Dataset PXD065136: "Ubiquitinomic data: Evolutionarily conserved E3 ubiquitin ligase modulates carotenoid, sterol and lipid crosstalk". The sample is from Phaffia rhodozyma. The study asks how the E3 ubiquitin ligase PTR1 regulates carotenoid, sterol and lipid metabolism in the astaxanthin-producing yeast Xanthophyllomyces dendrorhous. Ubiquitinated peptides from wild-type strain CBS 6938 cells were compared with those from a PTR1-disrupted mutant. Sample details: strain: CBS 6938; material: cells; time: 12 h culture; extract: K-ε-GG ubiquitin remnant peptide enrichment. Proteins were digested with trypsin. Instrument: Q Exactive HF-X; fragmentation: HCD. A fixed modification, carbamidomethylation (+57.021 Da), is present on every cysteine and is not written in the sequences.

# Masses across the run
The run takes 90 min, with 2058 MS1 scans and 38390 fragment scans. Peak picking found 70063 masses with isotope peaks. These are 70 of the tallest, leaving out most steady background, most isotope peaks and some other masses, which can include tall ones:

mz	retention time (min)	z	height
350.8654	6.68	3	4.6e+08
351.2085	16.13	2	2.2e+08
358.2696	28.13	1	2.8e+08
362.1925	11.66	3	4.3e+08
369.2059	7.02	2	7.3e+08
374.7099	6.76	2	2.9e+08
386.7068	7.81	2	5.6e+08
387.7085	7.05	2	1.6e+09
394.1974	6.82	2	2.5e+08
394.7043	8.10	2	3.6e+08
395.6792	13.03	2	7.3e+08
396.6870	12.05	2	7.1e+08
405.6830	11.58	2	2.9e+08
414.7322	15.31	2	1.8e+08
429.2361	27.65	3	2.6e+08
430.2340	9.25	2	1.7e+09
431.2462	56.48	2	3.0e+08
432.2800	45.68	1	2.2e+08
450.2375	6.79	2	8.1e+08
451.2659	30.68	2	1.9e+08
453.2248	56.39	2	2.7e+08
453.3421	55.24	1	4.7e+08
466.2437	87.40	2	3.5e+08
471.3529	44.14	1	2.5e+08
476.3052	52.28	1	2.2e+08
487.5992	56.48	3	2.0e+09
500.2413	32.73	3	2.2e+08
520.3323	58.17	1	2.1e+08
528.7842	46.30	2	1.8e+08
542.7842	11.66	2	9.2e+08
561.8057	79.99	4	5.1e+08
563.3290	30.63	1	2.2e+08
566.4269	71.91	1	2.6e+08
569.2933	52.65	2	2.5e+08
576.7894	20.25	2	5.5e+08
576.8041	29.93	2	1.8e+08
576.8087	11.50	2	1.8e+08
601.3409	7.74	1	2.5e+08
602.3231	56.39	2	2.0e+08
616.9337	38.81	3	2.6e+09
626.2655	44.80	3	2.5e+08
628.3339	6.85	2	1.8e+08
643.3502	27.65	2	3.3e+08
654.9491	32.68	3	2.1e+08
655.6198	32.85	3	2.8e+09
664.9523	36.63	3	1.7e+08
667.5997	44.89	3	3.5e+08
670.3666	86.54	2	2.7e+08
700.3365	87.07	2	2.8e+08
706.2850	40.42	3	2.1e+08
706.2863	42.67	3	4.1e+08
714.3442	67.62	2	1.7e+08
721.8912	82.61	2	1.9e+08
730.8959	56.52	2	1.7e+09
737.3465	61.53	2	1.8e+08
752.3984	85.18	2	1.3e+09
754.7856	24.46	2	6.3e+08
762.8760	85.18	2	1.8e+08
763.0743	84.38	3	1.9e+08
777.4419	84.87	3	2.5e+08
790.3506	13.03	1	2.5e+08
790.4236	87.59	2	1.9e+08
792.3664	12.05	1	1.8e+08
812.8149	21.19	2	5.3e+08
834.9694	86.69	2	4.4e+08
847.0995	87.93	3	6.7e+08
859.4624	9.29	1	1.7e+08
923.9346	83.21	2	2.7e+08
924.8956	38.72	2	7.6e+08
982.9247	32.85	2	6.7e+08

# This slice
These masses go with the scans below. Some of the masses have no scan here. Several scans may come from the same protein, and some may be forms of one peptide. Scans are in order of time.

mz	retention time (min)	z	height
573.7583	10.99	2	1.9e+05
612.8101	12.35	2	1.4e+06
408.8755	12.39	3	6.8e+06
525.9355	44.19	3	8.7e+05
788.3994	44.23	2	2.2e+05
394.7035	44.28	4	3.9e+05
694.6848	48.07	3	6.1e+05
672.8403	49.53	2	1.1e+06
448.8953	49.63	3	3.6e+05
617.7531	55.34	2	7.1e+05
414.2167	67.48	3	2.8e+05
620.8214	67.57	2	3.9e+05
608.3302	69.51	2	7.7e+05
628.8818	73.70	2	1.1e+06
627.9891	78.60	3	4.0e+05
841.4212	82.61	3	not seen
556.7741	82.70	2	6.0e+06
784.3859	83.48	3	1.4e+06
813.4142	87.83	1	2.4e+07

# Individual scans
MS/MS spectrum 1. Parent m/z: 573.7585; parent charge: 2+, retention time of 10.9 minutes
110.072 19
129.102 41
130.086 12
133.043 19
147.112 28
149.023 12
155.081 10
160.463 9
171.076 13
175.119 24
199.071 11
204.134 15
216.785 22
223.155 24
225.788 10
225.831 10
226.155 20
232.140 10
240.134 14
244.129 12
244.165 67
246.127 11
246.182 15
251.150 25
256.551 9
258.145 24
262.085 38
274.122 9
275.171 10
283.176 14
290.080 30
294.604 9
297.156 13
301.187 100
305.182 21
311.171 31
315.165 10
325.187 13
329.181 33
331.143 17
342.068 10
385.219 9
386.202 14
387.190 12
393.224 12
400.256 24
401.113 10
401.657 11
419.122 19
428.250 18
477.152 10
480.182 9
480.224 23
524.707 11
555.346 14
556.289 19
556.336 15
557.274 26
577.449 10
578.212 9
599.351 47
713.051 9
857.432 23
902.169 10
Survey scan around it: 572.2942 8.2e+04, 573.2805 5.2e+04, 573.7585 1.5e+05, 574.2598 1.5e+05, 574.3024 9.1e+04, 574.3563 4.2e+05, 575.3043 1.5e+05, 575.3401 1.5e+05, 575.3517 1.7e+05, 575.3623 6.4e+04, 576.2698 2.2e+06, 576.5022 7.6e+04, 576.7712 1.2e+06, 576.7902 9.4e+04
Fragment ions: 147.112: y1; 275.171: y2; 599.351: y5; 857.432: y7; 290.080: b2; 419.122: b3; 129.102: y1-H2O; 130.086: y1-NH3; 258.145: y2-NH3; 385.219: y3-H2O; 386.202: y3-NH3; 401.113: b3-H2O; 133.043: a1; 262.085: a2; 325.187: internal PVQ
Ranking:
- CEEEPVQQK (prob. 99%)
Protein: Catalase (A0A0F7SEQ8, Phaffia rhodozyma)

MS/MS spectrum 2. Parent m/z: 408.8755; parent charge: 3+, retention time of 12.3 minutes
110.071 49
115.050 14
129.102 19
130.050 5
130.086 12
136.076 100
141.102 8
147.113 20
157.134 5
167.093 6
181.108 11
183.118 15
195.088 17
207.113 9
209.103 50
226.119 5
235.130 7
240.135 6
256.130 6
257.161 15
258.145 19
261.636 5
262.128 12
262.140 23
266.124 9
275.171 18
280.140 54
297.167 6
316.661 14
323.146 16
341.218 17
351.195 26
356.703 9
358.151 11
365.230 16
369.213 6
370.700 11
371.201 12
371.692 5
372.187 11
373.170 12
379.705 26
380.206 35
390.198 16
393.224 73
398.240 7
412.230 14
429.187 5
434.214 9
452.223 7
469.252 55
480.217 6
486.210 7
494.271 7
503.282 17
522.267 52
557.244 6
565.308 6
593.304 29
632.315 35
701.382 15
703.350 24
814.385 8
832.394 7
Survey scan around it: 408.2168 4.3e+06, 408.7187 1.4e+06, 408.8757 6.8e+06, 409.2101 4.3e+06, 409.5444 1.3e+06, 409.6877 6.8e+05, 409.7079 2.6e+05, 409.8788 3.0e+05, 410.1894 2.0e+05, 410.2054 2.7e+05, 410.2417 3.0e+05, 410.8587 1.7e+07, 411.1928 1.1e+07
Fragment ions: 147.113: y1; 275.171: y2; 412.230: y3; 469.252: y4; 235.130: y4^2; 632.315: y5; 316.661: y5^2; 703.350: y6; 832.394: y7; 209.103: b2; 280.140: b3; 393.224: b4; 522.267: b5; 261.636: b5^2; 593.304: b6; 129.102: y1-H2O; 130.086: y1-NH3; 257.161: y2-H2O; 258.145: y2-NH3; 452.223: y4-NH3; 814.385: y7-H2O; 262.128: b3-H2O; 181.108: a2; 365.230: a4; 494.271: a5; 565.308: a6; 167.093: internal GH-CO; 195.088: internal GH; 266.124: internal HQ; 323.146: internal GHQ; 358.151: internal YGH; 429.187: internal AYGH; 486.210: internal YGHQ; 110.071: imm. H; 136.076: imm. Y
Ranking:
- HAAIEAYGHQK (prob. 99%)
Protein: Catalase (A0A0F7SEQ8, Phaffia rhodozyma)

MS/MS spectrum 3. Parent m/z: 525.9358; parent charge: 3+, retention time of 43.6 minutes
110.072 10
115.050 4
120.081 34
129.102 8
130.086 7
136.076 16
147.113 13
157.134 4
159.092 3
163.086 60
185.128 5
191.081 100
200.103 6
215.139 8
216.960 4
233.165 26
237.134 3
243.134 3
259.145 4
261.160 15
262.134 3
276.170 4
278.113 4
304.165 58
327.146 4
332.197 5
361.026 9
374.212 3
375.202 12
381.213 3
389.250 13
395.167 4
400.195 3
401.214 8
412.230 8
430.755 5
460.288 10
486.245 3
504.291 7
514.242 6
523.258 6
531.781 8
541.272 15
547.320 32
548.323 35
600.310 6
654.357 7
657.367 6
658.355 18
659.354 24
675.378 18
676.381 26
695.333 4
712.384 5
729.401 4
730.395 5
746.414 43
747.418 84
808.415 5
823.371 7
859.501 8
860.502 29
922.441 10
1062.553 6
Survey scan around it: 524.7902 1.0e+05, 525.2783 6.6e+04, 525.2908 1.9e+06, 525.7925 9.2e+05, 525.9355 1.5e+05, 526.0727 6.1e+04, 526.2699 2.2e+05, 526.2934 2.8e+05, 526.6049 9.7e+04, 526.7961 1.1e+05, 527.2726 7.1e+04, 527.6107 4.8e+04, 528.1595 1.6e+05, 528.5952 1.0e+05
Fragment ions: 147.113: y1; 412.230: y4; 541.272: y5; 654.357: y6; 1062.553: y10; 531.781: y10^2; 600.310: y11^2; 115.050: b2; 278.113: b3; 514.242: b5; 823.371: b8; 922.441: b9; 129.102: y1-H2O; 130.086: y1-NH3; 523.258: y5-H2O; 262.134: y5-H2O^2; 486.245: a5; 110.072: imm. H; 136.076: imm. Y
Ranking:
- GGYVHPPDVIEAGHK (prob. 90%)
Protein: Catalase (A0A0F7SEQ8, Phaffia rhodozyma)

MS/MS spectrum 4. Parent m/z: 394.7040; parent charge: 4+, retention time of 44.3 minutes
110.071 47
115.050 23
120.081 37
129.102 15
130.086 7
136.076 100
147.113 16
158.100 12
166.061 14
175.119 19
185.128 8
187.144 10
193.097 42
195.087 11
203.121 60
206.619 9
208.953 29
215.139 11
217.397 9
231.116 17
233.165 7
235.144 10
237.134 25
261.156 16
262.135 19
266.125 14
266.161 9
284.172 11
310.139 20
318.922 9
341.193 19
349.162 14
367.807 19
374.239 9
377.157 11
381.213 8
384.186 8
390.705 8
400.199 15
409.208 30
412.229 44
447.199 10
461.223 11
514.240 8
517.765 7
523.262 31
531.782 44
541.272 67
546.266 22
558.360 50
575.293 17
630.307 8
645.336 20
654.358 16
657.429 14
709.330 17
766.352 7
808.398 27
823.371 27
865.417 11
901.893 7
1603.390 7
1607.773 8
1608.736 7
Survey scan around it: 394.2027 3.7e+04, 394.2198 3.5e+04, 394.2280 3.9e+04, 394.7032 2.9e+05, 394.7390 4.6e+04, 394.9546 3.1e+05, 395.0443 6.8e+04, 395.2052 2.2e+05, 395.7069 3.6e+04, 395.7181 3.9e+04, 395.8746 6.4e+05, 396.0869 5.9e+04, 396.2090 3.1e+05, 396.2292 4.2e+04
The same neutral mass as scan 3, in a different charge state. Shared peaks include that scan's b2, b5, b8, y1, y4, y5, y6 and y10^2.
Fragment ions: 147.113: y1; 284.172: y2; 341.193: y3; 412.229: y4; 206.619: y4^2; 541.272: y5; 654.358: y6; 531.782: y10^2; 115.050: b2; 514.240: b5; 823.371: b8; 129.102: y1-H2O; 130.086: y1-NH3; 266.161: y2-H2O; 523.262: y5-H2O; 262.135: y5-H2O^2; 266.125: internal AGH; 310.139: internal PPD; 400.199: internal YVH; 409.208: internal PPDV; 447.199: internal HPPD; 110.071: imm. H; 136.076: imm. Y
Ranking:
- GGYVHPPDVIEAGHK (prob. 99%)
Protein: Catalase (A0A0F7SEQ8, Phaffia rhodozyma)

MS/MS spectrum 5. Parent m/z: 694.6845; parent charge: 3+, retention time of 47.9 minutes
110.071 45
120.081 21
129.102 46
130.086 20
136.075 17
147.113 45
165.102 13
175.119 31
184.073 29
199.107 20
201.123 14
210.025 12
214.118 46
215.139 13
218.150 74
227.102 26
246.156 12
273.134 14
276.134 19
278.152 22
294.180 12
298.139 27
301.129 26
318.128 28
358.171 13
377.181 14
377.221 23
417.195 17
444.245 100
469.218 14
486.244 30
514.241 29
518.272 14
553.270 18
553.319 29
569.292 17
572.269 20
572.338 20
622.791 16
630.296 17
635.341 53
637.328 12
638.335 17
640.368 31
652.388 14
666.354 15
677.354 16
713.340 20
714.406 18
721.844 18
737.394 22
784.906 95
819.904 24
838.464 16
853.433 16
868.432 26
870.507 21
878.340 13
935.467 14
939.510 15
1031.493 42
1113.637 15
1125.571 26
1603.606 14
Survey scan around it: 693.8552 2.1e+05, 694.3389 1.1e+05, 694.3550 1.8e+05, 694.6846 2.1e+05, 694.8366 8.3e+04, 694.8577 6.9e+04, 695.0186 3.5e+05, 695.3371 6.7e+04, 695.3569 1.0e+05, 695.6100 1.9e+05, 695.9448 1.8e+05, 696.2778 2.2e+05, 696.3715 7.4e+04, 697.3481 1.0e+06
Fragment ions: 147.113: y1; 218.150: y2; 444.245: y4; 640.368: y6; 838.464: y8; 939.510: y9; 784.906: y14^2; 853.433: y15^2; 569.292: y15^3; 214.118: b2; 377.181: b3; 514.241: b4; 572.269: b9^2; 622.791: b10^2; 721.844: b12^2; 819.904: b14^2; 868.432: b15^2; 129.102: y1-H2O; 130.086: y1-NH3; 201.123: y2-NH3; 486.244: a4; 199.107: internal TP; 227.102: internal PE; 273.134: internal YH-CO; 294.180: internal PVP; 298.139: internal PEA; 301.129: internal YH; 630.296: internal PNRFD; 110.071: imm. H; 120.081: imm. F; 136.075: imm. Y
Ranking:
- VNYHPNRFDTPTPVPEAK (prob. 99%)
Protein: Catalase (A0A0F7SEQ8, Phaffia rhodozyma)

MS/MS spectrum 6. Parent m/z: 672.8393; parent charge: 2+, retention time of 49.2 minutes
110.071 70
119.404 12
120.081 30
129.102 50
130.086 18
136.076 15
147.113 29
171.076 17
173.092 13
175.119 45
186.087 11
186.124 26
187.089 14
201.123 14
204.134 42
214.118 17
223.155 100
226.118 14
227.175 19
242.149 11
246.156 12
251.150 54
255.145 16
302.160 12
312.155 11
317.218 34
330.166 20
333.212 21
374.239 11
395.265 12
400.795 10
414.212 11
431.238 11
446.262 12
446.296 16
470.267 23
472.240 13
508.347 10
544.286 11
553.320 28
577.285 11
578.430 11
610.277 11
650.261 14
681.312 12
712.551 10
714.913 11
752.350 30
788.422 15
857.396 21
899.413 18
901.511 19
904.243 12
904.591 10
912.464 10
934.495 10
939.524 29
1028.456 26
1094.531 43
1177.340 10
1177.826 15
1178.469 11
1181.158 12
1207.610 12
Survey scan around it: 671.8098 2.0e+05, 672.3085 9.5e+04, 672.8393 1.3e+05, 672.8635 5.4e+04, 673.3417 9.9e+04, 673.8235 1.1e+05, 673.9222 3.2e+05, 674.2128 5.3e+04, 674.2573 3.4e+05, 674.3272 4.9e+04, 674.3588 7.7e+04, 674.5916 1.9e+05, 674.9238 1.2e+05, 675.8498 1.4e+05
Fragment ions: 147.113: y1; 204.134: y2; 317.218: y3; 446.262: y4; 934.495: y9; 1094.531: y10; 1207.610: y11; 251.150: b2; 610.277: b5; 681.312: b6; 752.350: b7; 899.413: b8; 1028.456: b9; 129.102: y1-H2O; 130.086: y1-NH3; 186.124: y2-H2O; 788.422: y8-H2O; 223.155: a2; 214.118: internal AAA; 110.071: imm. H; 120.081: imm. F
Ranking:
- HICQAAAFELGK (prob. 99%)
Protein: Catalase (A0A0F7SEQ8, Phaffia rhodozyma)

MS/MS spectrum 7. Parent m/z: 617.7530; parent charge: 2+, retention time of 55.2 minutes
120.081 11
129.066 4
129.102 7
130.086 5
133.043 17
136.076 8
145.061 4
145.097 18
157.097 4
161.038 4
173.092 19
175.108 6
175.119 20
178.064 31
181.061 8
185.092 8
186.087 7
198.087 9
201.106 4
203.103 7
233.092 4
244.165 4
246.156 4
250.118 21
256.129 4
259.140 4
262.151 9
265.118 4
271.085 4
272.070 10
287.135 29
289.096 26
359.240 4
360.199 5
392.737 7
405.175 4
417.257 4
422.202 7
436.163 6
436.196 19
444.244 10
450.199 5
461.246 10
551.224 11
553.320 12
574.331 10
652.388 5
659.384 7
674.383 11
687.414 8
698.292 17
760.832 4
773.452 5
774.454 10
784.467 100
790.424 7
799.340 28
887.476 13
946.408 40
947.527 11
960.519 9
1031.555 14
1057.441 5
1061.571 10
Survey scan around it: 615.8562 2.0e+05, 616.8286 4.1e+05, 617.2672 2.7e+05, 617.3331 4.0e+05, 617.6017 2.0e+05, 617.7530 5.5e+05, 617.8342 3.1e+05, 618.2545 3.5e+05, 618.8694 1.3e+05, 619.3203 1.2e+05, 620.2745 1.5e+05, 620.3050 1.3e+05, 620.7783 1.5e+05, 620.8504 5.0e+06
Fragment ions: 175.119: y1; 436.196: y3; 551.224: y4; 698.292: y5; 799.340: y6; 946.408: y7; 289.096: b2; 436.163: b3; 1057.441: y8-NH3; 271.085: b2-H2O; 272.070: b2-NH3; 133.043: a1; 120.081: imm. F
Ranking:
- CQFTFDTCR (prob. 99%)
Protein: Catalase (A0A0F7SEQ8, Phaffia rhodozyma)
Likely also present: TANYPLLTGQR, charge 2, m/z 617.33; its peaks: 173.092: b2; 287.135: b3; 360.199: y3; 450.199: b4; 461.246: y4; 574.331: y5; 687.414: y6; 784.467: y7; 947.527: y8; 1061.571: y9

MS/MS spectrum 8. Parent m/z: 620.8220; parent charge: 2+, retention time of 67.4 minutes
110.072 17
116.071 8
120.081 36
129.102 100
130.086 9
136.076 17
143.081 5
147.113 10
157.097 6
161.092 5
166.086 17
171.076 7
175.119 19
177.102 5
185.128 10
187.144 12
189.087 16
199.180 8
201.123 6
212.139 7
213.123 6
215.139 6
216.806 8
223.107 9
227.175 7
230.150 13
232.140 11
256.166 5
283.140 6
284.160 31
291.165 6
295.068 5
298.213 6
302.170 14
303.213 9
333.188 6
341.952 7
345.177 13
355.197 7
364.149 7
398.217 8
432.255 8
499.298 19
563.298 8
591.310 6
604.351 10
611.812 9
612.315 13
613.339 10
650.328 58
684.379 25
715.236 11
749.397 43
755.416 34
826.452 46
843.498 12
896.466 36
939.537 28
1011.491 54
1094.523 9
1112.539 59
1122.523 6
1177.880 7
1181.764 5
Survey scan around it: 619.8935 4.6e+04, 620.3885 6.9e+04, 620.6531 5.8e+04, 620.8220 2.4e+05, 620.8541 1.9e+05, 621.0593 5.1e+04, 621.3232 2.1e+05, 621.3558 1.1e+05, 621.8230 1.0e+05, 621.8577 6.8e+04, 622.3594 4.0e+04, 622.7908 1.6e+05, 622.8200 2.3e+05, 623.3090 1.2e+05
Fragment ions: 175.119: y1; 232.140: y2; 333.188: y3; 432.255: y4; 563.298: y5; 650.328: y6; 749.397: y7; 896.466: y8; 1011.491: y9; 1112.539: y10; 230.150: b2; 345.177: b3; 591.310: b5; 1094.523: y10-H2O; 212.139: b2-H2O; 213.123: b2-NH3; 611.812: precursor-H2O^2; 201.123: internal VT; 364.149: internal TDF; 120.081: imm. F; 612.315: precursor-H2O^2+i
Ranking:
- KTDFVSMVTGR (prob. 99%)
Protein: Catalase (A0A0F7SEQ8, Phaffia rhodozyma)

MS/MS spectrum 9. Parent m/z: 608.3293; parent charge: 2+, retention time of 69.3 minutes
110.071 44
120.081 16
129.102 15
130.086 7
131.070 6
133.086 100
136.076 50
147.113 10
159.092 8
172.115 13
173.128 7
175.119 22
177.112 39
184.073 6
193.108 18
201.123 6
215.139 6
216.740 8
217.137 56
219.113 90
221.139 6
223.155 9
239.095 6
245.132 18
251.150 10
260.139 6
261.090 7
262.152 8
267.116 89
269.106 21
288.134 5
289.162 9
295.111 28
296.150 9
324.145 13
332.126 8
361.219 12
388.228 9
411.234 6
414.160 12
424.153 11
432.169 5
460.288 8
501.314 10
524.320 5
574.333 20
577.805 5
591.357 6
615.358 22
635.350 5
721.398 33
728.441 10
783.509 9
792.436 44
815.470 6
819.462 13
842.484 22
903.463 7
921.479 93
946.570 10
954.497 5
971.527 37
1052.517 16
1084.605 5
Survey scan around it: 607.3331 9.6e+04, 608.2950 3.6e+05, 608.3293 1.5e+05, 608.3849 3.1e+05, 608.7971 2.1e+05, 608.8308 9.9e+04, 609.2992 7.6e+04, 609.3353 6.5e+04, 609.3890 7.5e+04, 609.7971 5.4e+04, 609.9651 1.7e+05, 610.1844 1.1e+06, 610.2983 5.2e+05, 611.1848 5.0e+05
Fragment ions: 175.119: y1; 289.162: y2; 388.228: y3; 501.314: y4; 615.358: y5; 728.441: y6; 842.484: y7; 971.527: y8; 1084.605: y9; 245.132: b2; 954.497: y8-NH3; 217.137: a2
Ranking:
- MLENLNLVNR (prob. 99%)
Protein: Catalase (A0A0F7SEQ8, Phaffia rhodozyma)

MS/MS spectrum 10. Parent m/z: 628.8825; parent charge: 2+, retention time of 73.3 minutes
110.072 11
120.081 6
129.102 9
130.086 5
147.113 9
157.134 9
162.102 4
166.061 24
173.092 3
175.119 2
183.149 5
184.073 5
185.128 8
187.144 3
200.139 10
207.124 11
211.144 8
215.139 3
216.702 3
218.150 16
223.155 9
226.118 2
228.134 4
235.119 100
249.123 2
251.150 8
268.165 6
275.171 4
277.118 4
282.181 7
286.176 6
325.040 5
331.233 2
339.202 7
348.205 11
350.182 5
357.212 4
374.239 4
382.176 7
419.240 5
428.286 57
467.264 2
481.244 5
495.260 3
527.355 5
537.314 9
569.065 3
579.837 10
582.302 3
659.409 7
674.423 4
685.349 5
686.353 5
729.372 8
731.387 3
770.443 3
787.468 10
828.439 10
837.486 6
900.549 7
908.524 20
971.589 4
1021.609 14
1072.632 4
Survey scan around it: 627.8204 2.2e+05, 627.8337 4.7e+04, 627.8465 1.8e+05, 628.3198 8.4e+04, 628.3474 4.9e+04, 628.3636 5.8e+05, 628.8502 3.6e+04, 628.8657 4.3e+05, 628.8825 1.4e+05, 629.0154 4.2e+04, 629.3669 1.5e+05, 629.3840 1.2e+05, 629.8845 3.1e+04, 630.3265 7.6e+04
Fragment ions: 147.113: y1; 218.150: y2; 275.171: y3; 374.239: y4; 659.409: y7; 787.468: y8; 900.549: y9; 971.589: y10; 1072.632: y11; 185.128: b2; 286.176: b3; 357.212: b4; 770.443: b8; 129.102: y1-H2O; 130.086: y1-NH3; 200.139: y2-H2O; 268.165: b3-H2O; 339.202: b4-H2O; 1021.609: b11-H2O; 157.134: a2; 228.134: internal VGA
Ranking:
- ALTAIQTAIVGAK (prob. 99%)
Protein: Catalase (A0A0F7SEQ8, Phaffia rhodozyma)

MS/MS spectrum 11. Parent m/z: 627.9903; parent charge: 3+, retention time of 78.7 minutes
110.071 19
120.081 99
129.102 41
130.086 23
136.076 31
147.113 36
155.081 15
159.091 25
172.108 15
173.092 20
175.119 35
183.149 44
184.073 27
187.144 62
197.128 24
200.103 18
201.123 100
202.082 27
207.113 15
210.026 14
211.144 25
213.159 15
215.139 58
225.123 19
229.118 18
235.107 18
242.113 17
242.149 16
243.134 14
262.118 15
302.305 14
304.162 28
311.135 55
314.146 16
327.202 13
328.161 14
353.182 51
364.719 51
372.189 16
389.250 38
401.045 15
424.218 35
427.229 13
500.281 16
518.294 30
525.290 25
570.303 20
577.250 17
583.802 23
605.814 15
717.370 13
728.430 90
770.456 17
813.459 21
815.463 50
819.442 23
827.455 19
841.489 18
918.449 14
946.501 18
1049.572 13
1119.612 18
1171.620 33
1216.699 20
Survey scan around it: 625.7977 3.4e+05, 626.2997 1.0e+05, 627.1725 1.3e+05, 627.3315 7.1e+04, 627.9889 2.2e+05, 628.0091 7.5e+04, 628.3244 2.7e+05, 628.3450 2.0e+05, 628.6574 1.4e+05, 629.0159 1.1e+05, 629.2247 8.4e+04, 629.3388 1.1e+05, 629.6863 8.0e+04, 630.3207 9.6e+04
Fragment ions: 147.113: y1; 389.250: y2; 518.294: y3; 728.430: y5; 364.719: y5^2; 815.463: y6; 946.501: y7; 200.103: b2; 328.161: b3; 129.102: y1-H2O; 130.086: y1-NH3; 500.281: y3-H2O; 311.135: b3-NH3; 424.218: b4-NH3; 570.303: b5-H2O; 717.370: b6-H2O; 918.449: b8-H2O; 172.108: a2; 120.081: imm. F
Ranking:
- QAQLFFNSMSPIEK(gg)K (prob. 99%)
Protein: Catalase (A0A0F7SEQ8, Phaffia rhodozyma)

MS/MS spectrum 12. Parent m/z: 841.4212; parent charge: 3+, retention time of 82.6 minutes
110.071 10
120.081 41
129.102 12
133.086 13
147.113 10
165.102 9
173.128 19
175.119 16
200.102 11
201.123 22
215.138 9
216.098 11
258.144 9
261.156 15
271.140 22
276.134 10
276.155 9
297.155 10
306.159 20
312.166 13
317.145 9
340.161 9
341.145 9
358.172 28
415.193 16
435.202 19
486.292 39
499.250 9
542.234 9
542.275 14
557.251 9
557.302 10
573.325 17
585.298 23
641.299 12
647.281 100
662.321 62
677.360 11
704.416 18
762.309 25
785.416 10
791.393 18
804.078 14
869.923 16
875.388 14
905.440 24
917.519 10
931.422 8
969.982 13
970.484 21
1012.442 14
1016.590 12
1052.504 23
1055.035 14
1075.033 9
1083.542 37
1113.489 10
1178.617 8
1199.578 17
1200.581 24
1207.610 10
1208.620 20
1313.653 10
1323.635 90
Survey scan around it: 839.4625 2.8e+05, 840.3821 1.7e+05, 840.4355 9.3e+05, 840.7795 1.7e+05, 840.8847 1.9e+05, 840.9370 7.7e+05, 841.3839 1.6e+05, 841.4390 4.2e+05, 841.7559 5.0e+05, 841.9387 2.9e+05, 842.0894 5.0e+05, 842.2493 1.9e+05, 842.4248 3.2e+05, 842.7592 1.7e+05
Fragment ions: 147.113: y1; 276.155: y2; 486.292: y4; 573.325: y5; 791.393: y7; 905.440: y8; 1052.504: y9; 1199.578: y10; 276.134: b2; 542.234: b4; 641.299: b5; 129.102: y1-H2O; 258.144: y2-H2O; 110.071: imm. H; 120.081: imm. F; 1200.581: y10+i
Ranking:
- FQEHVK(gg)QAQLFFNSMSPIEK (prob. 99%)
Protein: Catalase (A0A0F7SEQ8, Phaffia rhodozyma)

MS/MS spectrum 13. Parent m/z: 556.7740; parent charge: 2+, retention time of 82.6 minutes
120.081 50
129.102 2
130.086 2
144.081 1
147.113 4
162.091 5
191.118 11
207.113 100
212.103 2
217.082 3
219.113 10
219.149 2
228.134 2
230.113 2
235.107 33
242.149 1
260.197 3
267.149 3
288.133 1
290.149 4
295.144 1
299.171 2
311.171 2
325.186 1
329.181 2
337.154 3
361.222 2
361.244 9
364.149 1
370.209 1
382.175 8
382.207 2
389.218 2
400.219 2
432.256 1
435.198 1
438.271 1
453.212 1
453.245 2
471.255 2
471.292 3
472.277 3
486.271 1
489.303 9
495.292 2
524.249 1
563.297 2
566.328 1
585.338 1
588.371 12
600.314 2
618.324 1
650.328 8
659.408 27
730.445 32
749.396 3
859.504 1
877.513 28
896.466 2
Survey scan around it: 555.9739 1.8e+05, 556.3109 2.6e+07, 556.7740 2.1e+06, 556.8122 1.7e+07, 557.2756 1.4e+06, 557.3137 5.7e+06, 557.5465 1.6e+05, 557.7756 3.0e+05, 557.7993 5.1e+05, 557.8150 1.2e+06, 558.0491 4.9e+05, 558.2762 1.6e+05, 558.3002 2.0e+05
Relative to scan 8, this peptide measures about 128.10 Da lighter. Recurring here: scan 8's y4, y5, y6, y7 and y8. Moved by the same mass: that scan's b3 to 217.082 (b2 here).
Fragment ions: 432.256: y4; 563.297: y5; 650.328: y6; 749.396: y7; 896.466: y8; 217.082: b2; 364.149: b3; 120.081: imm. F
Ranking:
- TDFVSMVTGR (prob. 99%)
Protein: Catalase (A0A0F7SEQ8, Phaffia rhodozyma)
Likely also present: SFFAAVQTLK, charge 2, m/z 556.31; its peaks: 147.113: y1; 235.107: b2; 260.197: y2; 361.244: y3; 382.175: b3; 453.212: b4; 489.303: y4; 524.249: b5; 588.371: y5; 659.408: y6; 730.445: y7; 877.513: y8

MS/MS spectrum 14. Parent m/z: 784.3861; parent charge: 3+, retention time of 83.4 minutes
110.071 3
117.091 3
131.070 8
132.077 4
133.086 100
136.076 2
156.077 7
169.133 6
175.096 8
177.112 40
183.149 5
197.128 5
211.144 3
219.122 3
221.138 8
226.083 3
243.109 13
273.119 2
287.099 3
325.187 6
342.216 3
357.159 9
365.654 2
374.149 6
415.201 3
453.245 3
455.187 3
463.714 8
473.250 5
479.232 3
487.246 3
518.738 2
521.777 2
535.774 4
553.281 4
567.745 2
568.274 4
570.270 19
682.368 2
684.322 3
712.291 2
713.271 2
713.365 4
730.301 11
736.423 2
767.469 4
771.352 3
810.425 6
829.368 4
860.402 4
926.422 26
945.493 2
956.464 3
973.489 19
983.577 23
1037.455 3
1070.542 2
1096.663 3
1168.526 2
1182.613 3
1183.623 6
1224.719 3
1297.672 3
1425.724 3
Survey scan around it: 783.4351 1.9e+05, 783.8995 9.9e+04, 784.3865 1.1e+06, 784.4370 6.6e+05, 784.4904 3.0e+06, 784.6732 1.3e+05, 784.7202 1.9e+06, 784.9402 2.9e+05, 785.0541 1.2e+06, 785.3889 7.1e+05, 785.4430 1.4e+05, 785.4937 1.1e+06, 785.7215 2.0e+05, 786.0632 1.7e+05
Fragment ions: 156.077: y1; 243.109: y2; 374.149: y3; 570.270: y5; 730.301: y6; 365.654: y6^2; 829.368: y7; 926.422: y8; 463.714: y8^2; 1168.526: y10; 682.368: b6; 810.425: b7; 973.489: b8; 487.246: b8^2; 1070.542: b9; 535.774: b9^2; 1183.623: b10; 1297.672: b11; 1425.724: b12; 713.365: b12^2; 712.291: y6-H2O; 1037.455: y9-NH3; 518.738: y9-H2O^2; 956.464: b8-NH3; 945.493: a8; 325.187: internal PIN; 357.159: internal PVC; 415.201: internal PVMS; 453.245: internal PINQ; 553.281: internal PVCPV; 684.322: internal PVCPVM; 110.071: imm. H; 136.076: imm. Y
Ranking:
- LGINFHQYPINQPVCPVMSH (prob. 99%)
Protein: Catalase (A0A0F7SEQ8, Phaffia rhodozyma)

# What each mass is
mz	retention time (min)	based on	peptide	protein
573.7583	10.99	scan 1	CEEEPVQQK	Catalase (A0A0F7SEQ8)
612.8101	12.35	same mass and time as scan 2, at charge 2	HAAIEAYGHQK	Catalase (A0A0F7SEQ8)
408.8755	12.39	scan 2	HAAIEAYGHQK	Catalase (A0A0F7SEQ8)
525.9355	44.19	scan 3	GGYVHPPDVIEAGHK	Catalase (A0A0F7SEQ8)
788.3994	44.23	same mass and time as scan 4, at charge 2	GGYVHPPDVIEAGHK	Catalase (A0A0F7SEQ8)
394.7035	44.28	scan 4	GGYVHPPDVIEAGHK	Catalase (A0A0F7SEQ8)
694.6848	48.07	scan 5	VNYHPNRFDTPTPVPEAK	Catalase (A0A0F7SEQ8)
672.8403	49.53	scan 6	HICQAAAFELGK	Catalase (A0A0F7SEQ8)
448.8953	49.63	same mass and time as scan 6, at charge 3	HICQAAAFELGK	Catalase (A0A0F7SEQ8)
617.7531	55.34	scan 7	CQFTFDTCR	Catalase (A0A0F7SEQ8)
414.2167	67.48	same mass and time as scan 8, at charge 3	KTDFVSMVTGR	Catalase (A0A0F7SEQ8)
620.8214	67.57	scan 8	KTDFVSMVTGR	Catalase (A0A0F7SEQ8)
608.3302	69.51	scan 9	MLENLNLVNR	Catalase (A0A0F7SEQ8)
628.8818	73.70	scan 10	ALTAIQTAIVGAK	Catalase (A0A0F7SEQ8)
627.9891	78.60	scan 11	QAQLFFNSMSPIEK(gg)K	Catalase (A0A0F7SEQ8)
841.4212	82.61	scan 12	FQEHVK(gg)QAQLFFNSMSPIEK	Catalase (A0A0F7SEQ8)
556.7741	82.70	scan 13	TDFVSMVTGR	Catalase (A0A0F7SEQ8)
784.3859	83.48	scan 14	LGINFHQYPINQPVCPVMSH	Catalase (A0A0F7SEQ8)
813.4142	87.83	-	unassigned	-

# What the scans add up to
- Scans 1, 2, 3, 4, 5, 6, 7, 8, 9, 10, 11, 12, 13 and 14: 13 peptides of Catalase (A0A0F7SEQ8, Phaffia rhodozyma). These scans cover residues 386-405, 420-452, 460-511, 536-546, 569-581, 602-610 and 637-647 of its 715 residues.